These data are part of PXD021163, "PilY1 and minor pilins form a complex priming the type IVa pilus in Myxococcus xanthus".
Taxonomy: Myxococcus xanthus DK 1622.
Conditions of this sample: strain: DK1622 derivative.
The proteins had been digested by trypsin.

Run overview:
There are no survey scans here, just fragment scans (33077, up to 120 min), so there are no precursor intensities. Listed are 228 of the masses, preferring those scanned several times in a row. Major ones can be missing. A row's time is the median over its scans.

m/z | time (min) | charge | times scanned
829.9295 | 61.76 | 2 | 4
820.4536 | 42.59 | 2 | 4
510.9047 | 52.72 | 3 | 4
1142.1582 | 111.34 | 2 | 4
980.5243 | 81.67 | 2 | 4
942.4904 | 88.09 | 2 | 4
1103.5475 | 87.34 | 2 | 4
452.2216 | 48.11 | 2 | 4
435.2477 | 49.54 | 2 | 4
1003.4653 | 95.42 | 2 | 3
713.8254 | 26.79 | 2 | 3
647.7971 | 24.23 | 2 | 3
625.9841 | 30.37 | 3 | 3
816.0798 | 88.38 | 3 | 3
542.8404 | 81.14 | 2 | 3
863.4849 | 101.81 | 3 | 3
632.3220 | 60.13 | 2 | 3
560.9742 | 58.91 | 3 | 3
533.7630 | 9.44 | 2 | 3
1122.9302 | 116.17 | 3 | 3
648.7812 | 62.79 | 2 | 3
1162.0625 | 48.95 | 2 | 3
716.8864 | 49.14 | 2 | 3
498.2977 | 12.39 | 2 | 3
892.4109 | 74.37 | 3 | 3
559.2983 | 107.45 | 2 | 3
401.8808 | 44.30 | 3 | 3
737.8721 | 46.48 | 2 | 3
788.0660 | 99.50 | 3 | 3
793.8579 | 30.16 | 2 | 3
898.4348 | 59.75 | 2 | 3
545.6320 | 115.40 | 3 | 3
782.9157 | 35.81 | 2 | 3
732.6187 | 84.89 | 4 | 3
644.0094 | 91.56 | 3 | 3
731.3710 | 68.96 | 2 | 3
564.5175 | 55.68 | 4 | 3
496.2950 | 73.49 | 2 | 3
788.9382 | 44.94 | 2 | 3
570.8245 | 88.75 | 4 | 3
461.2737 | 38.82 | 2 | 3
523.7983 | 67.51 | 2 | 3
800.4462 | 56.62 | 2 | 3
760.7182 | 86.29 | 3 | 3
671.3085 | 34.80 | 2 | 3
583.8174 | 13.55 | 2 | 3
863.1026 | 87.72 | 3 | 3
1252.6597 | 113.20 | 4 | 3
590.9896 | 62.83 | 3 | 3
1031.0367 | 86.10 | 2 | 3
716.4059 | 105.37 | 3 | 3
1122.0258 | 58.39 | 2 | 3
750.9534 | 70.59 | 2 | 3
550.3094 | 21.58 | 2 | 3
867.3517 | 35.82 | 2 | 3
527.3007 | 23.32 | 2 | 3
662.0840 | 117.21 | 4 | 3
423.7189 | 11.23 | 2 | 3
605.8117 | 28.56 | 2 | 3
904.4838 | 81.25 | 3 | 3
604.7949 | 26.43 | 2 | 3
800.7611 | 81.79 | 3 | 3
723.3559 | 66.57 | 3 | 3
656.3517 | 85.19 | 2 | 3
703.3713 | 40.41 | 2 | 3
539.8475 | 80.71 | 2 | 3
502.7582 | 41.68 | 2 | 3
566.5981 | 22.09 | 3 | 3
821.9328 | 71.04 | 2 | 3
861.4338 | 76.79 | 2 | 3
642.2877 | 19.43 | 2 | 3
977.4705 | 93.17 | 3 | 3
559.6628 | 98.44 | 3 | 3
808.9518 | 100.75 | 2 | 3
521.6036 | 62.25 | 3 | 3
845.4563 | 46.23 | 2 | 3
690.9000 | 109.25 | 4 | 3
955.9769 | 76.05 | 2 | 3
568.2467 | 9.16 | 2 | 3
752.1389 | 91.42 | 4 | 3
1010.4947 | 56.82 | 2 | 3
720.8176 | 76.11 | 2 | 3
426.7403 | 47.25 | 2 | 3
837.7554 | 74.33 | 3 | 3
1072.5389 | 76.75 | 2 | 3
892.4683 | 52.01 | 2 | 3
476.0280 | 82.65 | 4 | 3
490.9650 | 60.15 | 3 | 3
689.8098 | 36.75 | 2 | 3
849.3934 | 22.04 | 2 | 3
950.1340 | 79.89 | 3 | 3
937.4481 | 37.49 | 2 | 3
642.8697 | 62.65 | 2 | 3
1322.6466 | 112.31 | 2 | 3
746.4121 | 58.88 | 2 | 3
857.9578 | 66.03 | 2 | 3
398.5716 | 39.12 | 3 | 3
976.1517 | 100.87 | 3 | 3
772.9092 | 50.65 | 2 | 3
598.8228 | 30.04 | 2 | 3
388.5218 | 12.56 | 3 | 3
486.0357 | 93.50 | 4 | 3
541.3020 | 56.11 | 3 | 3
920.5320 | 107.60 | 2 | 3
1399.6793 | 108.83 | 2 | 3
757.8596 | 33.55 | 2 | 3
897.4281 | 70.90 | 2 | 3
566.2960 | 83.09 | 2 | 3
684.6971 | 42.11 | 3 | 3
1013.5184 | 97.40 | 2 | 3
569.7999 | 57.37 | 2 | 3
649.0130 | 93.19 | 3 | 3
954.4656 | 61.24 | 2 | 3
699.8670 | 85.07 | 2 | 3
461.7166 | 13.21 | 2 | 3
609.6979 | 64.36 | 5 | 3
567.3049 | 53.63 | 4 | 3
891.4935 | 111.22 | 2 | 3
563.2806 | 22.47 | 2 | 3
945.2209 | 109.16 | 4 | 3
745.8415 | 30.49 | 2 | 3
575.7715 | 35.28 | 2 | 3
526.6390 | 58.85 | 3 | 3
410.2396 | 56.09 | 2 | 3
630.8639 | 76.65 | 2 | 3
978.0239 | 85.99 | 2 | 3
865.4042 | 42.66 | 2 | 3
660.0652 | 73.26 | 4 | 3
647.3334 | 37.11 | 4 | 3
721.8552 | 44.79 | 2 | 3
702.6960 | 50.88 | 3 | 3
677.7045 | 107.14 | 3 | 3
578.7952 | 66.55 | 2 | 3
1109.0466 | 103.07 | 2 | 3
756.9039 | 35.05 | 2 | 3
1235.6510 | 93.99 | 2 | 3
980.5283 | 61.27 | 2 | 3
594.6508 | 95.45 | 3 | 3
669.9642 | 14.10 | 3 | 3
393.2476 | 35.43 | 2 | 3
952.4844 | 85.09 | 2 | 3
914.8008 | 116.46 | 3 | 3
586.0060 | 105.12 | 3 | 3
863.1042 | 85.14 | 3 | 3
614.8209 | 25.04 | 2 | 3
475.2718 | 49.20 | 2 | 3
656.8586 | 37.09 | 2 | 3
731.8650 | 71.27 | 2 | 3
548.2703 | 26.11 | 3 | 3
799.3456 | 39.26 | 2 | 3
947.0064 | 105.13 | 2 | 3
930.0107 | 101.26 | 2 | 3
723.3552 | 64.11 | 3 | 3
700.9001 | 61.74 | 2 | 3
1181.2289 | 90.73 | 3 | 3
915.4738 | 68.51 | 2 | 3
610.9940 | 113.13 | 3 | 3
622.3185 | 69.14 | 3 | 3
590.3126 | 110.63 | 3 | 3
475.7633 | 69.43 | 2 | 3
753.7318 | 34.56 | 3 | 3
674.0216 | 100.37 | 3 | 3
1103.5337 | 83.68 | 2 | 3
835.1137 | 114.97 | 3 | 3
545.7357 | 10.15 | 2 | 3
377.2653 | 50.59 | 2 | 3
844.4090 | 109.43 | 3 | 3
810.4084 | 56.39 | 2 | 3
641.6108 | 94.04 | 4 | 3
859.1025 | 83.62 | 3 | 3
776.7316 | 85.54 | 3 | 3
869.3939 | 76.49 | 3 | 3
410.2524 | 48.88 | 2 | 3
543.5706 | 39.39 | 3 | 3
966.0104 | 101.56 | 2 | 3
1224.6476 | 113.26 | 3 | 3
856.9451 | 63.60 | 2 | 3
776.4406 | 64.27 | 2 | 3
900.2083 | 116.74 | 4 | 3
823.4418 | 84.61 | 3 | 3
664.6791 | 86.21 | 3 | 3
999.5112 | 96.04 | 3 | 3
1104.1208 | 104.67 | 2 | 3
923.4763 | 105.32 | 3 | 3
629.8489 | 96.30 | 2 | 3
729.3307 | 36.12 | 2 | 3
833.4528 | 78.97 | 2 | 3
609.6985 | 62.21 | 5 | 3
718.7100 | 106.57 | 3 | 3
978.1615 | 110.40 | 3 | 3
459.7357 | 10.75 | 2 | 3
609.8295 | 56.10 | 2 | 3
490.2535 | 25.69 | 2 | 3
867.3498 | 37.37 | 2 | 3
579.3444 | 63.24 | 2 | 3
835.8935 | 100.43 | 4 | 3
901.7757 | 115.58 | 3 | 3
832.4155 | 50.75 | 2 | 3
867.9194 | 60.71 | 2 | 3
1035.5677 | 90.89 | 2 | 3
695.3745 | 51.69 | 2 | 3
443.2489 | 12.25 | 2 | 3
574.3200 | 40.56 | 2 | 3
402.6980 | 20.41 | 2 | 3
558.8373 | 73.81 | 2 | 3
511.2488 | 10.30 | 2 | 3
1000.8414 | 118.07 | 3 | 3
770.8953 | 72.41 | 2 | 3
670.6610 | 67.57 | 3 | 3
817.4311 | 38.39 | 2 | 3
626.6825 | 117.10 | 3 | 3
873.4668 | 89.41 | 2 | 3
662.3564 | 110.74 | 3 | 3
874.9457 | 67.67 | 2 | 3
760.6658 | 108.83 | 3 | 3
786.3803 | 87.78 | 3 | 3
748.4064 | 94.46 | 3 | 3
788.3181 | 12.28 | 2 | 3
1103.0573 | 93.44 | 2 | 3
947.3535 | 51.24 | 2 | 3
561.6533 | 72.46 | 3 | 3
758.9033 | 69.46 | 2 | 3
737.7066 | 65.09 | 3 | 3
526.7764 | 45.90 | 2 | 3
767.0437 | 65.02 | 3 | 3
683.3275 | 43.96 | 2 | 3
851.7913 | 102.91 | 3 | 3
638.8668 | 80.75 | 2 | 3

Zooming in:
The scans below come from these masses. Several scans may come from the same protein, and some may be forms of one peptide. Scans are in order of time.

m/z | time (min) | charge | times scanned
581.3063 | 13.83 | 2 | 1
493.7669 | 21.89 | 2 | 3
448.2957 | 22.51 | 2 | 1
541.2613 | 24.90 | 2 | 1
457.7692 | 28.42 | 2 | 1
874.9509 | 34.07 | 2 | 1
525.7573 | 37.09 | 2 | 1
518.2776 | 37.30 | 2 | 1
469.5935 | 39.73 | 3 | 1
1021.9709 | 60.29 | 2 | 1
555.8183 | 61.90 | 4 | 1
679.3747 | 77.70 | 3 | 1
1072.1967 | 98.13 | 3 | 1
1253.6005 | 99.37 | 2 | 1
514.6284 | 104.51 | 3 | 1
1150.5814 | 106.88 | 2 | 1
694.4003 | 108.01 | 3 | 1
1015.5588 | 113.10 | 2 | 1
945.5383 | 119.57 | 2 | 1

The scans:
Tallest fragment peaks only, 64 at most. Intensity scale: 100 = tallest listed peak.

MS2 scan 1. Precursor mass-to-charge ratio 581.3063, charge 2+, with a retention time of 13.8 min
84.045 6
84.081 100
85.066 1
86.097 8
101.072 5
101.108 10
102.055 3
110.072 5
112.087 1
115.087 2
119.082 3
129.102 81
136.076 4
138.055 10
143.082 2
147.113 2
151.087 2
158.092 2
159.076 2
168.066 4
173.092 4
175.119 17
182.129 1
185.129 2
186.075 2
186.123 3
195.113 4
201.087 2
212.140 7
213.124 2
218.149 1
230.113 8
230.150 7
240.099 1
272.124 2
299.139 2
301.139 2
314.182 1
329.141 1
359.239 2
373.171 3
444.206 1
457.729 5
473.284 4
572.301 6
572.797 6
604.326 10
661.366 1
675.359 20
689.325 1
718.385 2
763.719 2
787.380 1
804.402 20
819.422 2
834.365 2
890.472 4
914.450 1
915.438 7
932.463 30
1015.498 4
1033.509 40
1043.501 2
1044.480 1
Peak identities:
E-H2O immonium 84.05
K-NH3 immonium 84.08
L/I immonium 86.10
Q immonium 101.07
a(1) 101.11
E immonium 102.06
R-NH3 immonium 112.09
y(1)-NH3 158.09
internal EA-CO 173.09
y(1) 175.12
internal AI 185.13
internal EA 201.09
b(2)-H2O 212.14
b(2)-NH3 213.12
internal TQ 230.11
b(2) 230.15
y(3) 359.24
y(8)-H2O²⁺ 457.73
y(4) 473.28
prec-H2O²⁺ 572.30
prec-NH3²⁺ 572.80
y(5) 604.33
y(6) 675.36
b(6) 689.33
y(7)-NH3 787.38
y(7) 804.40
y(8)-H2O 914.45
y(8)-NH3 915.44
y(8) 932.46
y(9)-H2O 1015.50
y(9) 1033.51
Match: KTQEAMNAIR, 99%
Source protein: PspA/IM30 family protein (MXAN_5703, Q1D0I2)

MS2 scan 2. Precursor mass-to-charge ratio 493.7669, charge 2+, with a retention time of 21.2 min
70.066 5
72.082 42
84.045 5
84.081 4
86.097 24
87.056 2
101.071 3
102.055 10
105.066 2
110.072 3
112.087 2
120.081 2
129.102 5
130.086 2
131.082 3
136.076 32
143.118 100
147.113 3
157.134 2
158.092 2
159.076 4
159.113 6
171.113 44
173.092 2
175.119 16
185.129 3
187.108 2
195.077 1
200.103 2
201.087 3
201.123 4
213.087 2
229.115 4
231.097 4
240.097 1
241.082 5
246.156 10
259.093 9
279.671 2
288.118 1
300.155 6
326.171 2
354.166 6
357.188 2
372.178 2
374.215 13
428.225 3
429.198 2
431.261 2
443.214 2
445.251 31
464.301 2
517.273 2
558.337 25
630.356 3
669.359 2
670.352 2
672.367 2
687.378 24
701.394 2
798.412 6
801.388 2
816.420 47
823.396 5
Peak identities:
V immonium 72.08
E-H2O immonium 84.05
L/I immonium 86.10
Q immonium 101.07
E immonium 102.06
R-NH3 immonium 112.09
a(2) 143.12
internal LA-CO 157.13
y(1)-NH3 158.09
b(2) 171.11
y(1) 175.12
internal LA 185.13
internal AQ 200.10
internal EE-CO 231.10
internal EE-H2O 241.08
y(2) 246.16
internal EE 259.09
y(5)²⁺ 279.67
b(3) 300.16
internal EEL-H2O 354.17
y(3)-NH3 357.19
internal EEL 372.18
y(3) 374.22
y(4)-NH3 428.23
b(4) 429.20
internal EELA 443.21
y(4) 445.25
y(5) 558.34
y(6)-NH3 670.35
y(6) 687.38
y(7)-H2O 798.41
y(7) 816.42
Match: AVEELAQAR, 99%
Source protein: ATPase, AAA family (MXAN_6610, Q1CXZ5)

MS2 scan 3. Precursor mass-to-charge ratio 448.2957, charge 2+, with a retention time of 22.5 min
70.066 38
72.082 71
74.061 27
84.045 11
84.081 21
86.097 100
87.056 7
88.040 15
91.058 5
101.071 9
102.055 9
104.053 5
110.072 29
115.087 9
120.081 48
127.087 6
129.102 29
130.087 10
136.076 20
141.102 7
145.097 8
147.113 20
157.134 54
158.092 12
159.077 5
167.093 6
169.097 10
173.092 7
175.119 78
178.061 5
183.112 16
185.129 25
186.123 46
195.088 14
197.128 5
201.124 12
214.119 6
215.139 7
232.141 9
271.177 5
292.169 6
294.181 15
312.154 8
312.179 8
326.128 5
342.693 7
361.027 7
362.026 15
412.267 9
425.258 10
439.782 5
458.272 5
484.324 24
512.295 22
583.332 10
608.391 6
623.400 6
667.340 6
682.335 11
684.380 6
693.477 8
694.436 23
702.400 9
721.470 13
Peak identities:
P immonium 70.07
V immonium 72.08
L/I immonium 86.10
a(2) 157.13
y(1)-NH3 158.09
y(1) 175.12
b(2) 185.13
internal PV 197.13
y(2)-NH3 271.18
b(4) 412.27
prec-NH3²⁺ 439.78
y(4) 484.32
b(6) 608.39
y(5)-NH3 623.40
a(7) 693.48
y(6)-NH3 694.44
b(7) 721.47
Match: ALARPVLR, 95%
Source protein: ATPase, AAA family (MXAN_6610, Q1CXZ5)

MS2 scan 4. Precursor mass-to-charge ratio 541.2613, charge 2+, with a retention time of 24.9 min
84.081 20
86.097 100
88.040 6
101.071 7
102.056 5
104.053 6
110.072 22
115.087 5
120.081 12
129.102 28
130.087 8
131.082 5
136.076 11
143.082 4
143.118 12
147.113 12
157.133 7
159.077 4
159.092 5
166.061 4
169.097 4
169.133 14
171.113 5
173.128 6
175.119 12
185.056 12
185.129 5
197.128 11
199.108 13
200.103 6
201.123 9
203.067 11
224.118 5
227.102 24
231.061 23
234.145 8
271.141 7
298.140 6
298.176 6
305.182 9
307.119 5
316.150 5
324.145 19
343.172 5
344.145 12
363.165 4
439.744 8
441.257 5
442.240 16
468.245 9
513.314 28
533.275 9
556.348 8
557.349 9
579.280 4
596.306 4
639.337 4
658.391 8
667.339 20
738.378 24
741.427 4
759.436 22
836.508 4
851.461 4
Peak identities:
K-NH3 immonium 84.08
L/I immonium 86.10
a(1) 88.04
Q immonium 101.07
y(1)-H2O 129.10
y(1)-NH3 130.09
Y immonium 136.08
y(1) 147.11
a(2) 203.07
b(2) 231.06
y(2) 234.15
internal AAQ 271.14
y(3) 305.18
a(3) 316.15
b(3) 344.15
internal AQY 363.17
y(4) 468.25
y(5)-NH3 579.28
y(5) 596.31
y(6) 667.34
y(7) 738.38
y(8) 851.46
Match: DDLAAQYASK, 99%
Source protein: PspA/IM30 family protein (MXAN_5703, Q1D0I2)

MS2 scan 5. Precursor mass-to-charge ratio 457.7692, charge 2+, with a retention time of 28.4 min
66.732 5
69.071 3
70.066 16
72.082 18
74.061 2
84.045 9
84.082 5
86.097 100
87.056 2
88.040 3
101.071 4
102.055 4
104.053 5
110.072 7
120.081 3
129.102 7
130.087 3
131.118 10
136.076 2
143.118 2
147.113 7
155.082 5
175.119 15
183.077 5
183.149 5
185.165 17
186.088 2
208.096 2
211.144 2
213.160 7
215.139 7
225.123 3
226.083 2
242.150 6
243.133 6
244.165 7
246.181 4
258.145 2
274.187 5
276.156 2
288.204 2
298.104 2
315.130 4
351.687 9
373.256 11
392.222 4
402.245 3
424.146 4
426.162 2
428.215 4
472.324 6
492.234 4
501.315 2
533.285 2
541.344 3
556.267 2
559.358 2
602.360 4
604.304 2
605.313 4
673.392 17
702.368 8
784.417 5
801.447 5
Peak identities:
V immonium 72.08
E-H2O immonium 84.05
K-NH3 immonium 84.08
L/I immonium 86.10
N immonium 87.06
Q immonium 101.07
E immonium 102.06
y(1)-H2O 129.10
y(1)-NH3 130.09
y(1) 147.11
internal LV-CO 185.17
internal AN 186.09
internal LV 213.16
internal EL-CO 215.14
b(2)-NH3 225.12
b(2) 242.15
internal EL 243.13
y(2) 246.18
internal ANE 315.13
y(7)-H2O²⁺ 392.22
internal ANEL 428.22
b(5) 556.27
y(6) 673.39
y(7)-NH3 784.42
y(7) 801.45
Match: IQANELVK, 99%
Source protein: PspA/IM30 family protein (MXAN_5703, Q1D0I2)

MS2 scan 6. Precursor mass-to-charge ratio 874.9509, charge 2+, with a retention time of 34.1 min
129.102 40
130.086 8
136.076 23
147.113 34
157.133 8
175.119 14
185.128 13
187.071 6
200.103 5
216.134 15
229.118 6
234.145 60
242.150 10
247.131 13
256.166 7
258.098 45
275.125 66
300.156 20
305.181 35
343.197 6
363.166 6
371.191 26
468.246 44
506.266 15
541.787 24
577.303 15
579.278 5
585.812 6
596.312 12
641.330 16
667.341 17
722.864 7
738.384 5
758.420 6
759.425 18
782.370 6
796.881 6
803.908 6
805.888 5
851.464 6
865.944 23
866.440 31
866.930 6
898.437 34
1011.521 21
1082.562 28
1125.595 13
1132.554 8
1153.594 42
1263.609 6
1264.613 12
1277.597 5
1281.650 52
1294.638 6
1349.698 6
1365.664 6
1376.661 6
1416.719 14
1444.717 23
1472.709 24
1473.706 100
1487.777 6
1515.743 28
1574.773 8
Against scan 4, the neutral mass is about 667.38 Da heavier. Recurring here: that scan's y(1), y(2), y(3), y(4), y(6), y(7) and y(8). Moved by the same mass: scan 4's b(2) to 898.44 (b(9) here), b(3) to 1011.52 (b(10) here).
Peak identities:
y(1)-H2O 129.10
y(1)-NH3 130.09
Y immonium 136.08
y(1) 147.11
internal AI-CO 157.13
internal AI 185.13
internal QA 200.10
y(2)-H2O 216.13
internal DL 229.12
y(2) 234.15
internal IQ 242.15
b(3) 256.17
internal DLA 300.16
y(3) 305.18
internal AQY 363.17
internal DLAA 371.19
y(4) 468.25
b(10)²⁺ 506.27
b(11)²⁺ 541.79
b(12)²⁺ 577.30
y(5)-NH3 579.28
b(13)²⁺ 641.33
y(6) 667.34
b(14)²⁺ 722.86
y(7) 738.38
y(15)²⁺ 803.91
y(8) 851.46
prec-H2O²⁺ 865.94
prec-NH3²⁺ 866.44
b(9) 898.44
b(10) 1011.52
b(11) 1082.56
a(12) 1125.60
b(12) 1153.59
b(13)-NH3 1264.61
b(13) 1281.65
y(12) 1294.64
y(13) 1365.66
a(14) 1416.72
b(14) 1444.72
b(15) 1515.74
Match: AAIQAGRDDLAAQYASK, 99%
Source protein: PspA/IM30 family protein (MXAN_5703, Q1D0I2)

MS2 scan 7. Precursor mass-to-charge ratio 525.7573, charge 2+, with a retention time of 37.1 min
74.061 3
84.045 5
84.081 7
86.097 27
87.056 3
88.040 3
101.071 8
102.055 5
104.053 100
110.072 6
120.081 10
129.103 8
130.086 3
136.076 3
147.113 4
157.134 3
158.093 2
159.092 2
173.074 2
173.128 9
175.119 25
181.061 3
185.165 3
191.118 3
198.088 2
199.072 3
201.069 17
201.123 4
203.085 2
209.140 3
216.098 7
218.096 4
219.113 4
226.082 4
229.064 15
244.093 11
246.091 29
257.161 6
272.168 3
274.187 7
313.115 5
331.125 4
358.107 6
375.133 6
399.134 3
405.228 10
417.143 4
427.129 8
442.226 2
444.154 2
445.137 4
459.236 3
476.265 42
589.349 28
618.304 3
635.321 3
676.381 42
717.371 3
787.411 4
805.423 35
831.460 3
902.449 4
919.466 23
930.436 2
Peak identities:
E-H2O immonium 84.05
L/I immonium 86.10
N immonium 87.06
E immonium 102.06
M immonium 104.05
y(1)-NH3 158.09
internal SI-CO 173.13
y(1) 175.12
internal SI 201.12
internal AM 203.09
internal NE-CO 216.10
a(2) 218.10
internal NE-H2O 226.08
b(2)-NH3 229.06
internal NE 244.09
b(2) 246.09
y(2)-NH3 257.16
y(2) 274.19
internal NES-H2O 313.12
internal NES 331.13
b(3)-NH3 358.11
b(3) 375.13
y(3) 405.23
b(4)-H2O 444.15
b(4)-NH3 445.14
y(4)-NH3 459.24
y(4) 476.27
y(5) 589.35
y(6) 676.38
y(7)-H2O 787.41
y(7) 805.42
y(8) 919.47
Match: MNESIAMVR, 99%
Source protein: PspA/IM30 family protein (MXAN_5703, Q1D0I2)

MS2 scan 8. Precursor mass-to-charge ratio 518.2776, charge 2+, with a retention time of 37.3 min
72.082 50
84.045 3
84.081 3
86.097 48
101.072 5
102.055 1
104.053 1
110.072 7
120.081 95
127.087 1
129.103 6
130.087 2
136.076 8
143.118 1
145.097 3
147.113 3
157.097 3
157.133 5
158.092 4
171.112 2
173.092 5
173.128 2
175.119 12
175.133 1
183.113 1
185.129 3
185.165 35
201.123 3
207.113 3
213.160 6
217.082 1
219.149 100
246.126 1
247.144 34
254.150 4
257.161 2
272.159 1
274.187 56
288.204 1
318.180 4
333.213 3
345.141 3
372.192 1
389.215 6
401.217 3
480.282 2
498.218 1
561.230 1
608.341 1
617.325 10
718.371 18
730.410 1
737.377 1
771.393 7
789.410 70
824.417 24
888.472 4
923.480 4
Peak identities:
V immonium 72.08
E-H2O immonium 84.05
E immonium 102.06
F immonium 120.08
internal VA-CO 143.12
internal AT-CO 145.10
y(1)-NH3 158.09
internal VA 171.11
internal AT 173.09
internal TV-CO 173.13
y(1) 175.12
internal TV-H2O 183.11
internal TV 201.12
a(2) 219.15
b(2) 247.14
internal VAT-H2O 254.15
y(2)-NH3 257.16
internal VAT 272.16
y(2) 274.19
b(3) 318.18
y(3)-NH3 372.19
y(3) 389.22
b(4)-H2O 401.22
y(5) 617.33
y(6) 718.37
y(7)-H2O 771.39
y(7) 789.41
y(8) 888.47
Match: FVATVEDVR, 99%
Source protein: ATPase, AAA family (MXAN_6610, Q1CXZ5)

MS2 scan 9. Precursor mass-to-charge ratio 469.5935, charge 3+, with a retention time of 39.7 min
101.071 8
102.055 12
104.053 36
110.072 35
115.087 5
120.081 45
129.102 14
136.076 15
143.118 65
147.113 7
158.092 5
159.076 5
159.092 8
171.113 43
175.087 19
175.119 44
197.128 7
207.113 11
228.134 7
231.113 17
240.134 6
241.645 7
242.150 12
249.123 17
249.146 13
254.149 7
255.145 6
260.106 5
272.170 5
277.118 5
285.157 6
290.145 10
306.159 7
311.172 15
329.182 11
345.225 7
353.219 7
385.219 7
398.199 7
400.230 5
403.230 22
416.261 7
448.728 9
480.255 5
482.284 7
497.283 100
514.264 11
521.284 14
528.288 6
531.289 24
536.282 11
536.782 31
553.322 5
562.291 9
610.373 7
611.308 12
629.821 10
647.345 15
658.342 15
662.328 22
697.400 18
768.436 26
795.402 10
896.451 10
Peak identities:
Q immonium 101.07
H immonium 110.07
F immonium 120.08
a(2) 143.12
y(1)-NH3 158.09
b(2) 171.11
y(1) 175.12
internal GLN 285.16
y(7)²⁺ 448.73
y(4) 521.28
y(9)²⁺ 562.29
y(11)²⁺ 647.35
y(5) 658.34
y(6) 795.40
y(7) 896.45
Match: LGLNLTHHAFQR, 99%
Source protein: Lipoprotein (MXAN_6899, Q1CX60)
Another precursor seems to contribute: GIASLPGAPR (2+), giving b(3) 242.15, y(2) 272.17, b(4) 329.18, y(4) 400.23, y(5) 497.28, y(7) 697.40, y(8) 768.44

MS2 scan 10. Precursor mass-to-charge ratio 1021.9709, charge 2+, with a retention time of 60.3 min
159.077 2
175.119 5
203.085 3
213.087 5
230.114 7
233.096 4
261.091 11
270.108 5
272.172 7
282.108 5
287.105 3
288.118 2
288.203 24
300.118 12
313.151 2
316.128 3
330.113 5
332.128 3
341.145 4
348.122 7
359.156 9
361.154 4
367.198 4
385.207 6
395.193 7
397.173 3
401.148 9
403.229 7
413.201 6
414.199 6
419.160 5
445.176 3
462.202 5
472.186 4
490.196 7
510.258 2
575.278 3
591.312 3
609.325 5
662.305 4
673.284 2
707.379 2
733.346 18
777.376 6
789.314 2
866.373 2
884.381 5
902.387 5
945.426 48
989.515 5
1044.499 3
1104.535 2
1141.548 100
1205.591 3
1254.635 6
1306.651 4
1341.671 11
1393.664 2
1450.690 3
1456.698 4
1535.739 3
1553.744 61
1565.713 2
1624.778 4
Peak identities:
internal SA 159.08
y(1) 175.12
internal PD 213.09
internal SAA 230.11
a(2) 233.10
b(2) 261.09
internal ESA-H2O 270.11
internal PDS-H2O 282.11
internal ESA 288.12
y(2) 288.20
internal PDS 300.12
b(3)-H2O 330.11
b(3) 348.12
internal ESAA 359.16
b(4)-H2O 401.15
y(3) 403.23
internal PDSL 413.20
b(4) 419.16
a(5) 462.20
b(5)-H2O 472.19
b(5) 490.20
internal PDSLP 510.26
y(5) 575.28
internal PDSLPV 609.33
y(6) 662.31
y(7) 733.35
y(15)²⁺ 777.38
b(8) 789.31
b(9)-H2O 884.38
b(9) 902.39
y(9) 945.43
y(10) 1044.50
y(11) 1141.55
y(12) 1254.64
y(13) 1341.67
y(14) 1456.70
y(15)-H2O 1535.74
y(15) 1553.74
y(16) 1624.78
Match: MESAAPDSLPVPDASGDDLR, 99%
Source protein: ATPase, AAA family (MXAN_6610, Q1CXZ5)

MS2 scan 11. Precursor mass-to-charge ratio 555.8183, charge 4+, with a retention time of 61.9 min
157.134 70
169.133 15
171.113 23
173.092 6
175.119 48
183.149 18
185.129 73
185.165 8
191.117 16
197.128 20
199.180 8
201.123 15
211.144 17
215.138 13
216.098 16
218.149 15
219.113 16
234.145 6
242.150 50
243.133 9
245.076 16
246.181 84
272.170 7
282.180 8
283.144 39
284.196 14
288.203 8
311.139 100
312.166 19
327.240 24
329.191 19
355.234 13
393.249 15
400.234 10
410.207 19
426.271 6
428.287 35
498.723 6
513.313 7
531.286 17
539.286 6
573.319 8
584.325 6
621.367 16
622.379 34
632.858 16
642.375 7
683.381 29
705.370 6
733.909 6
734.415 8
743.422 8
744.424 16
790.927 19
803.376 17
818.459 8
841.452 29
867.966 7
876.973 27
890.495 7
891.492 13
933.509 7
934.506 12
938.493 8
Peak identities:
a(2) 157.13
b(2) 185.13
y(2)-NH3 201.12
y(2) 218.15
b(3) 242.15
internal PLA 282.18
internal GLI 284.20
a(4) 327.24
b(4) 355.23
y(4) 428.29
y(9)-NH3²⁺ 539.29
y(11)²⁺ 632.86
y(12)²⁺ 683.38
y(13)²⁺ 733.91
y(13)²⁺ isotope 734.42
y(14)²⁺ 790.93
y(7) 841.45
y(16)-H2O²⁺ 867.97
y(16)²⁺ 876.97
y(17)²⁺ 933.51
y(8) 938.49
Match: LAGLIATNTTVARPFEHPLAK, 99%
Source protein: Dihydroorotate dehydrogenase (quinone) (pyrD, Q1D7Y6)

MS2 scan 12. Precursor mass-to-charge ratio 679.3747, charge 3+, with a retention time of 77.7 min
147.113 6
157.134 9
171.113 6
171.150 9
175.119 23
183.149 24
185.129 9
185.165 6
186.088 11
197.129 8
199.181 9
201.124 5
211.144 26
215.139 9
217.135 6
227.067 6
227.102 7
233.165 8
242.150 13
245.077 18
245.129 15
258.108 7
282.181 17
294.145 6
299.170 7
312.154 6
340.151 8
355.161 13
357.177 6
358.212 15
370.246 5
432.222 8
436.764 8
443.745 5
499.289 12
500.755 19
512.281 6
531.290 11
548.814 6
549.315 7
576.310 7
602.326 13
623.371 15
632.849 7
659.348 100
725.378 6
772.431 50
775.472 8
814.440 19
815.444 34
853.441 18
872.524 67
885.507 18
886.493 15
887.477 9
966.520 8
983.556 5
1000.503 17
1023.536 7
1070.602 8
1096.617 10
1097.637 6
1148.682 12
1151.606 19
Peak identities:
y(1) 175.12
internal LGA 242.15
internal QLG 299.17
internal QEP 355.16
internal VQE 357.18
b(3) 370.25
y(3) 432.22
b(4) 499.29
b(9)²⁺ 512.28
y(4) 531.29
b(10)²⁺ 576.31
y(5) 602.33
b(11)²⁺ 632.85
y(6) 659.35
b(6) 725.38
y(7) 772.43
b(7) 853.44
y(8) 885.51
b(8) 966.52
b(9) 1023.54
y(10) 1070.60
b(10) 1151.61
Match: KLQEPEQLGQLLGAVQER, 99%
Source protein: Dihydroorotate dehydrogenase (quinone) (pyrD, Q1D7Y6)

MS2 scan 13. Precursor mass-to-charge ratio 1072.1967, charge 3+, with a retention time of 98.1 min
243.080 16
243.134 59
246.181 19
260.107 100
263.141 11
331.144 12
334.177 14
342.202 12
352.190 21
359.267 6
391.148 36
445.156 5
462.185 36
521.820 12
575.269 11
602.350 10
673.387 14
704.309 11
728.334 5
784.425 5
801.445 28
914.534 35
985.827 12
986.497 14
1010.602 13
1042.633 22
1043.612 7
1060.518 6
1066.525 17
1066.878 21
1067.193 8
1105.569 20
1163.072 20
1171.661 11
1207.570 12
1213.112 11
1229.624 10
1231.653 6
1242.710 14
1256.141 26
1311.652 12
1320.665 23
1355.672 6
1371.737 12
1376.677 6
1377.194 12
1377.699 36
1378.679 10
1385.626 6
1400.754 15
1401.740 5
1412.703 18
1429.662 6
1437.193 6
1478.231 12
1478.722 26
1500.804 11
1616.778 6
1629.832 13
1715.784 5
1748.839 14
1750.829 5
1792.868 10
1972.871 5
Relative to scan 5, the neutral mass is about 2300.04 Da heavier. Shared peaks include that scan's y(2), y(6) and y(7).
Peak identities:
b(2)-NH3 243.08
internal LE 243.13
y(2) 246.18
b(2) 260.11
internal QMA 331.14
internal ELV 342.20
y(3) 359.27
b(3) 391.15
b(4)-NH3 445.16
b(4) 462.19
y(9)²⁺ 521.82
b(5) 575.27
y(5) 602.35
y(6) 673.39
b(6) 704.31
y(7)-NH3 784.43
y(7) 801.45
y(8) 914.53
y(27)³⁺ 985.83
y(18)²⁺ 986.50
y(9) 1042.63
prec-NH3³⁺ 1066.53
y(20)²⁺ 1105.57
y(21)²⁺ 1163.07
y(10) 1171.66
b(22)²⁺ 1207.57
y(11) 1242.71
y(23)²⁺ 1256.14
y(24)-H2O²⁺ 1311.65
y(24)²⁺ 1320.67
y(12) 1371.74
y(25)²⁺ 1377.19
y(25)²⁺ isotope 1377.70
b(13) 1385.63
y(26)²⁺ 1412.70
y(27)²⁺ 1478.23
y(27)²⁺ isotope 1478.72
y(13) 1500.80
y(14) 1629.83
b(18) 1972.87
Match: MQMALESVDHTAASIEEEAEKIQANELVK, 99%
Source protein: PspA/IM30 family protein (MXAN_5703, Q1D0I2)

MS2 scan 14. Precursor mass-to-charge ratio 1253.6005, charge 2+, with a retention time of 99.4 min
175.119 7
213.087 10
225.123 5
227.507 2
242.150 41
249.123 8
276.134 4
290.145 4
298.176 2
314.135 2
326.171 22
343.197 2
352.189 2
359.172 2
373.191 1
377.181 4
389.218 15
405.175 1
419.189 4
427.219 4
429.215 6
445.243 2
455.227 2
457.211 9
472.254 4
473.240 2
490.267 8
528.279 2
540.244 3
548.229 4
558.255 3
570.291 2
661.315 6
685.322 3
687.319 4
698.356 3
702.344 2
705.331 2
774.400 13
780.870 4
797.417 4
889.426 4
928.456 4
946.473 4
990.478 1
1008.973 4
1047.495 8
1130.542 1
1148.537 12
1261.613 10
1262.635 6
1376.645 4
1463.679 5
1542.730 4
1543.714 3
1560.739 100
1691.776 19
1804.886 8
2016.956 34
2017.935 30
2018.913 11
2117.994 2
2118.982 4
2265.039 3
Peak identities:
y(1) 175.12
internal PD 213.09
b(2)-NH3 225.12
b(2) 242.15
internal FT 249.12
internal QF 276.13
y(2) 290.15
internal TPD 314.14
internal PDL 326.17
internal QFT-H2O 359.17
internal QFT 377.18
b(3) 389.22
y(3) 419.19
internal TPDL 427.22
internal LMPS 429.22
internal PDLM 457.21
b(4)-H2O 472.25
b(4)-NH3 473.24
b(4) 490.27
y(4) 548.23
b(5)-NH3 570.29
y(5) 661.32
b(6)-NH3 685.32
b(6) 702.34
y(6) 774.40
y(14)²⁺ 780.87
b(7)-H2O 797.42
y(7) 889.43
b(8)-H2O 928.46
b(8) 946.47
y(8) 990.48
y(18)²⁺ 1008.97
y(9) 1047.50
b(10) 1130.54
y(10) 1148.54
y(11) 1261.61
y(12) 1376.65
y(13) 1463.68
y(14)-H2O 1542.73
y(14)-NH3 1543.71
y(14) 1560.74
y(15) 1691.78
y(16) 1804.89
y(18) 2016.96
y(19) 2117.99
y(19) isotope 2118.98
y(20) 2265.04
Match: IQFTPDLMPSDITGTDILEEDR, 99%
Source protein: ATPase, AAA family (MXAN_6610, Q1CXZ5)

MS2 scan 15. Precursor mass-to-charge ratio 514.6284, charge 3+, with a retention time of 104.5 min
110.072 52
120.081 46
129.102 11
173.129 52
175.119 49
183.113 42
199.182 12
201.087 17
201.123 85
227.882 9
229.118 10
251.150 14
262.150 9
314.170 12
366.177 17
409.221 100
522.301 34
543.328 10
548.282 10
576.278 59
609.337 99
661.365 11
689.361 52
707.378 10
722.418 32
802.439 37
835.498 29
Peak identities:
H immonium 110.07
F immonium 120.08
y(1) 175.12
a(2) 201.12
b(2) 229.12
internal HL 251.15
y(2) 262.15
internal VEH 366.18
y(3) 409.22
y(4) 522.30
y(9)²⁺ 543.33
b(5)-H2O 576.28
y(5) 609.34
b(6)-H2O 689.36
b(6) 707.38
y(6) 722.42
b(7)-H2O 802.44
y(7) 835.50
Match: EVVEHLLISLFSR, 99%
Source protein: ATPase, AAA family (MXAN_6610, Q1CXZ5)

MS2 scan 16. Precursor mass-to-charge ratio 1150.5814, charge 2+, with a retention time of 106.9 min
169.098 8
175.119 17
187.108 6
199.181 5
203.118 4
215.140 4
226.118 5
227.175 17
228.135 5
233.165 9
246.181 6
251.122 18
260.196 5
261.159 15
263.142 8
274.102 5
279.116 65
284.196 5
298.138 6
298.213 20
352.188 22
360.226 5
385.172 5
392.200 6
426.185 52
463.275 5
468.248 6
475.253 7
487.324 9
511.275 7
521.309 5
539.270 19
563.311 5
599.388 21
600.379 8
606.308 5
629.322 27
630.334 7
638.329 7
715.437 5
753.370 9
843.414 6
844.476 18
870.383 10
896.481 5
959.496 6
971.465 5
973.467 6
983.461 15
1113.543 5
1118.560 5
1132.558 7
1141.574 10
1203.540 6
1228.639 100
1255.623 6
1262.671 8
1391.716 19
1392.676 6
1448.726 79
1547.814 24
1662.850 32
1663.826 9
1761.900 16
Peak identities:
internal VQ 228.14
internal FL-CO 233.17
y(2) 246.18
a(2) 251.12
internal FL 261.16
b(2) 279.12
internal FLV 360.23
internal PTAD 385.17
internal MFL 392.20
b(3) 426.19
internal FLVD 475.25
y(4) 487.32
a(4) 511.28
b(4) 539.27
y(11)-NH3²⁺ 606.31
b(5) 638.33
y(6) 715.44
b(6) 753.37
y(7) 844.48
y(8) 959.50
prec-H2O²⁺ 1141.57
y(11) 1228.64
y(12) 1391.72
y(13) 1448.73
y(14) 1547.81
y(15) 1662.85
y(16) 1761.90
Match: FMFLVDVGYPTADEEVQIVK, 99%
Source protein: ATPase, AAA family (MXAN_6610, Q1CXZ5)

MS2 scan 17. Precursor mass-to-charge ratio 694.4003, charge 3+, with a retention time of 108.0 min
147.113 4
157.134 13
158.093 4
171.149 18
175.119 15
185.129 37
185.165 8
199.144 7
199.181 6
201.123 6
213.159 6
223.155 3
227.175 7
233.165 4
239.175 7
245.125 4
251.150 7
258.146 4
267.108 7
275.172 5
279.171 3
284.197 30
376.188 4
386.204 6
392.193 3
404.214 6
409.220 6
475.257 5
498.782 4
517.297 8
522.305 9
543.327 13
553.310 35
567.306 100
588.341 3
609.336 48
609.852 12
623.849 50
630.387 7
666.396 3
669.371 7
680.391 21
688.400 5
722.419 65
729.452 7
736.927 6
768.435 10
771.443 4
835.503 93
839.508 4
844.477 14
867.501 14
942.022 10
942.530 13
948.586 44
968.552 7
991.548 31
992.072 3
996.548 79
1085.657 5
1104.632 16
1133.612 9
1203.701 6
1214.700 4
Compared with scan 15, this peptide measures about 539.32 Da heavier. The peaks in common include scan 15's y(1), y(3), y(4), y(5), y(6), y(7) and y(9)²⁺. Shifted by that mass: scan 15's b(2) to 768.44 (b(7) here).
Peak identities:
y(1)-NH3 158.09
a(2) 171.15
y(1) 175.12
b(2) 199.14
internal LL-CO 199.18
internal IS 201.12
internal HL-CO 223.16
internal LL 227.18
y(2)-NH3 245.13
internal HL 251.15
internal EH 267.11
y(3)-NH3 392.19
y(3) 409.22
b(9)²⁺ 498.78
y(4) 522.31
y(9)²⁺ 543.33
b(10)²⁺ 567.31
y(5) 609.34
b(11)²⁺ 623.85
b(6) 669.37
b(12)²⁺ 680.39
prec-H2O³⁺ 688.40
y(6) 722.42
b(13)²⁺ 736.93
b(7) 768.44
y(13)²⁺ 771.44
y(7) 835.50
a(8) 839.51
b(8) 867.50
y(16)²⁺ 942.02
y(16)²⁺ isotope 942.53
y(8) 948.59
a(9) 968.55
b(9) 996.55
y(9) 1085.66
b(10) 1133.61
y(10) 1214.70
Match: VVGQREVVEHLLISLFSR, 99%
Source protein: ATPase, AAA family (MXAN_6610, Q1CXZ5)

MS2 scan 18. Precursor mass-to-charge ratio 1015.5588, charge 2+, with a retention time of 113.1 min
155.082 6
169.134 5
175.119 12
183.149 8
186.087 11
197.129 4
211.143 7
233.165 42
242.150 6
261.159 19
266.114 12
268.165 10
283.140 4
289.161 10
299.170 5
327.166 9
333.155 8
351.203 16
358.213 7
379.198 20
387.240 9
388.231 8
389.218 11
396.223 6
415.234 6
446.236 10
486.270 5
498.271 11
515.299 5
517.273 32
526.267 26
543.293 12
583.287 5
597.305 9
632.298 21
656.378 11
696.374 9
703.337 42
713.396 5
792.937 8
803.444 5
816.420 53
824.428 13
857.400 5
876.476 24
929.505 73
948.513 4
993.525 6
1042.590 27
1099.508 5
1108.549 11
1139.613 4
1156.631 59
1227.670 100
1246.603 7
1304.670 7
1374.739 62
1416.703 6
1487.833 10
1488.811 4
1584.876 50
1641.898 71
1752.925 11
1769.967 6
Peak identities:
internal GP 155.08
y(1) 175.12
internal PL-CO 183.15
internal QG 186.09
internal PL 211.14
a(2) 233.17
internal LQ 242.15
b(2) 261.16
internal GPL 268.17
internal QGP 283.14
y(2) 289.16
internal LQG 299.17
internal FAN 333.16
internal PLF 358.21
y(3) 388.23
b(3) 389.22
internal LQGP 396.22
internal GPLF 415.23
b(4) 446.24
a(5) 515.30
y(4) 517.27
b(5)-NH3 526.27
b(5) 543.29
y(5) 632.30
b(6) 656.38
y(6) 703.34
y(14)²⁺ 792.94
b(7) 803.44
y(7) 816.42
y(16)-H2O²⁺ 876.48
y(8) 929.51
y(9) 1042.59
y(10)-NH3 1139.61
y(10) 1156.63
y(11) 1227.67
y(12) 1374.74
y(13) 1487.83
y(14) 1584.88
y(15) 1641.90
y(16)-NH3 1752.93
y(16) 1769.97
Match: FLQGPLFANIILADEVNR, 99%
Source protein: ATPase, AAA family (MXAN_6610, Q1CXZ5)

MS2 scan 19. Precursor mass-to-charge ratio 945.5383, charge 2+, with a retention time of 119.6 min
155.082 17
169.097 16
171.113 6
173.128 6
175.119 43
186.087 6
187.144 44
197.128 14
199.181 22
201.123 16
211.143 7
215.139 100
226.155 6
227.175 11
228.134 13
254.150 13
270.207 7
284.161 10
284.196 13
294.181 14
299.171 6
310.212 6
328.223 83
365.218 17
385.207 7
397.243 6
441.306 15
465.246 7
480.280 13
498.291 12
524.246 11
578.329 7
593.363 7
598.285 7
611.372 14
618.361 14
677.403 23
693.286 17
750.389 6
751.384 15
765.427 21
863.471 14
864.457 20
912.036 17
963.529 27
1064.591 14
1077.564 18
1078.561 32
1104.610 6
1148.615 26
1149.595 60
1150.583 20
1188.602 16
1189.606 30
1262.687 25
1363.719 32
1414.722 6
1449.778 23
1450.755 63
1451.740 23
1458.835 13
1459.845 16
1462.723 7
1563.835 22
Peak identities:
y(1) 175.12
a(2) 187.14
b(2)-H2O 197.13
b(2) 215.14
b(3)-H2O 310.21
b(3) 328.22
b(4) 441.31
b(6)-H2O 611.37
y(6) 750.39
y(7) 863.47
y(9) 1077.56
y(10) 1148.62
y(13) 1449.78
Match: TLLISTLADVLNLSFNR, 99%
Source protein: ATPase, AAA family (MXAN_6610, Q1CXZ5)

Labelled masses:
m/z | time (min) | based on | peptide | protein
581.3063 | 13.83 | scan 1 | KTQEAMNAIR | PspA/IM30 family protein (Q1D0I2)
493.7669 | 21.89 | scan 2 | AVEELAQAR | ATPase, AAA family (Q1CXZ5)
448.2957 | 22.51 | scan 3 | ALARPVLR | ATPase, AAA family (Q1CXZ5)
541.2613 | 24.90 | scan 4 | DDLAAQYASK | PspA/IM30 family protein (Q1D0I2)
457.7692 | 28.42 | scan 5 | IQANELVK | PspA/IM30 family protein (Q1D0I2)
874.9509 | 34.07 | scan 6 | AAIQAGRDDLAAQYASK | PspA/IM30 family protein (Q1D0I2)
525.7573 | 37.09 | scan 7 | MNESIAMVR | PspA/IM30 family protein (Q1D0I2)
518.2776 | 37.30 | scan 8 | FVATVEDVR | ATPase, AAA family (Q1CXZ5)
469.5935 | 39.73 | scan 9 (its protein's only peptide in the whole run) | LGLNLTHHAFQR | Lipoprotein (Q1CX60) (rests on one peptide)
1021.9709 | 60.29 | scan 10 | MESAAPDSLPVPDASGDDLR | ATPase, AAA family (Q1CXZ5)
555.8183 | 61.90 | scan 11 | LAGLIATNTTVARPFEHPLAK | pyrD
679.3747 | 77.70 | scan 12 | KLQEPEQLGQLLGAVQER | pyrD
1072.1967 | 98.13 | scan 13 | MQMALESVDHTAASIEEEAEKIQANELVK | PspA/IM30 family protein (Q1D0I2)
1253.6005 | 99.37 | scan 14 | IQFTPDLMPSDITGTDILEEDR | ATPase, AAA family (Q1CXZ5)
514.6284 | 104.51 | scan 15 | EVVEHLLISLFSR | ATPase, AAA family (Q1CXZ5)
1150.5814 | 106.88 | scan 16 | FMFLVDVGYPTADEEVQIVK | ATPase, AAA family (Q1CXZ5)
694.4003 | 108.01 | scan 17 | VVGQREVVEHLLISLFSR | ATPase, AAA family (Q1CXZ5)
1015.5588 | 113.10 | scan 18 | FLQGPLFANIILADEVNR | ATPase, AAA family (Q1CXZ5)
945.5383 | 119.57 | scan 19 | TLLISTLADVLNLSFNR | ATPase, AAA family (Q1CXZ5)

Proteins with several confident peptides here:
- Scans 1, 4, 5, 6, 7 and 13: 6 peptides of PspA/IM30 family protein (MXAN_5703, Q1D0I2). These scans cover residues 41-49, 75-91, 130-139 and 184-212 of its 245 residues.
- Scans 2, 3, 8, 10, 14, 15, 16, 17, 18 and 19: 10 peptides of ATPase, AAA family (MXAN_6610, Q1CXZ5). These scans cover residues 1-29, 40-57, 71-109, 118-135, 191-210 and 297-313 of its 342 residues.
- Scans 11 and 12: 2 peptides of Dihydroorotate dehydrogenase (quinone) (pyrD, Q1D7Y6). These scans cover residues 189-206 and 241-261 of its 363 residues.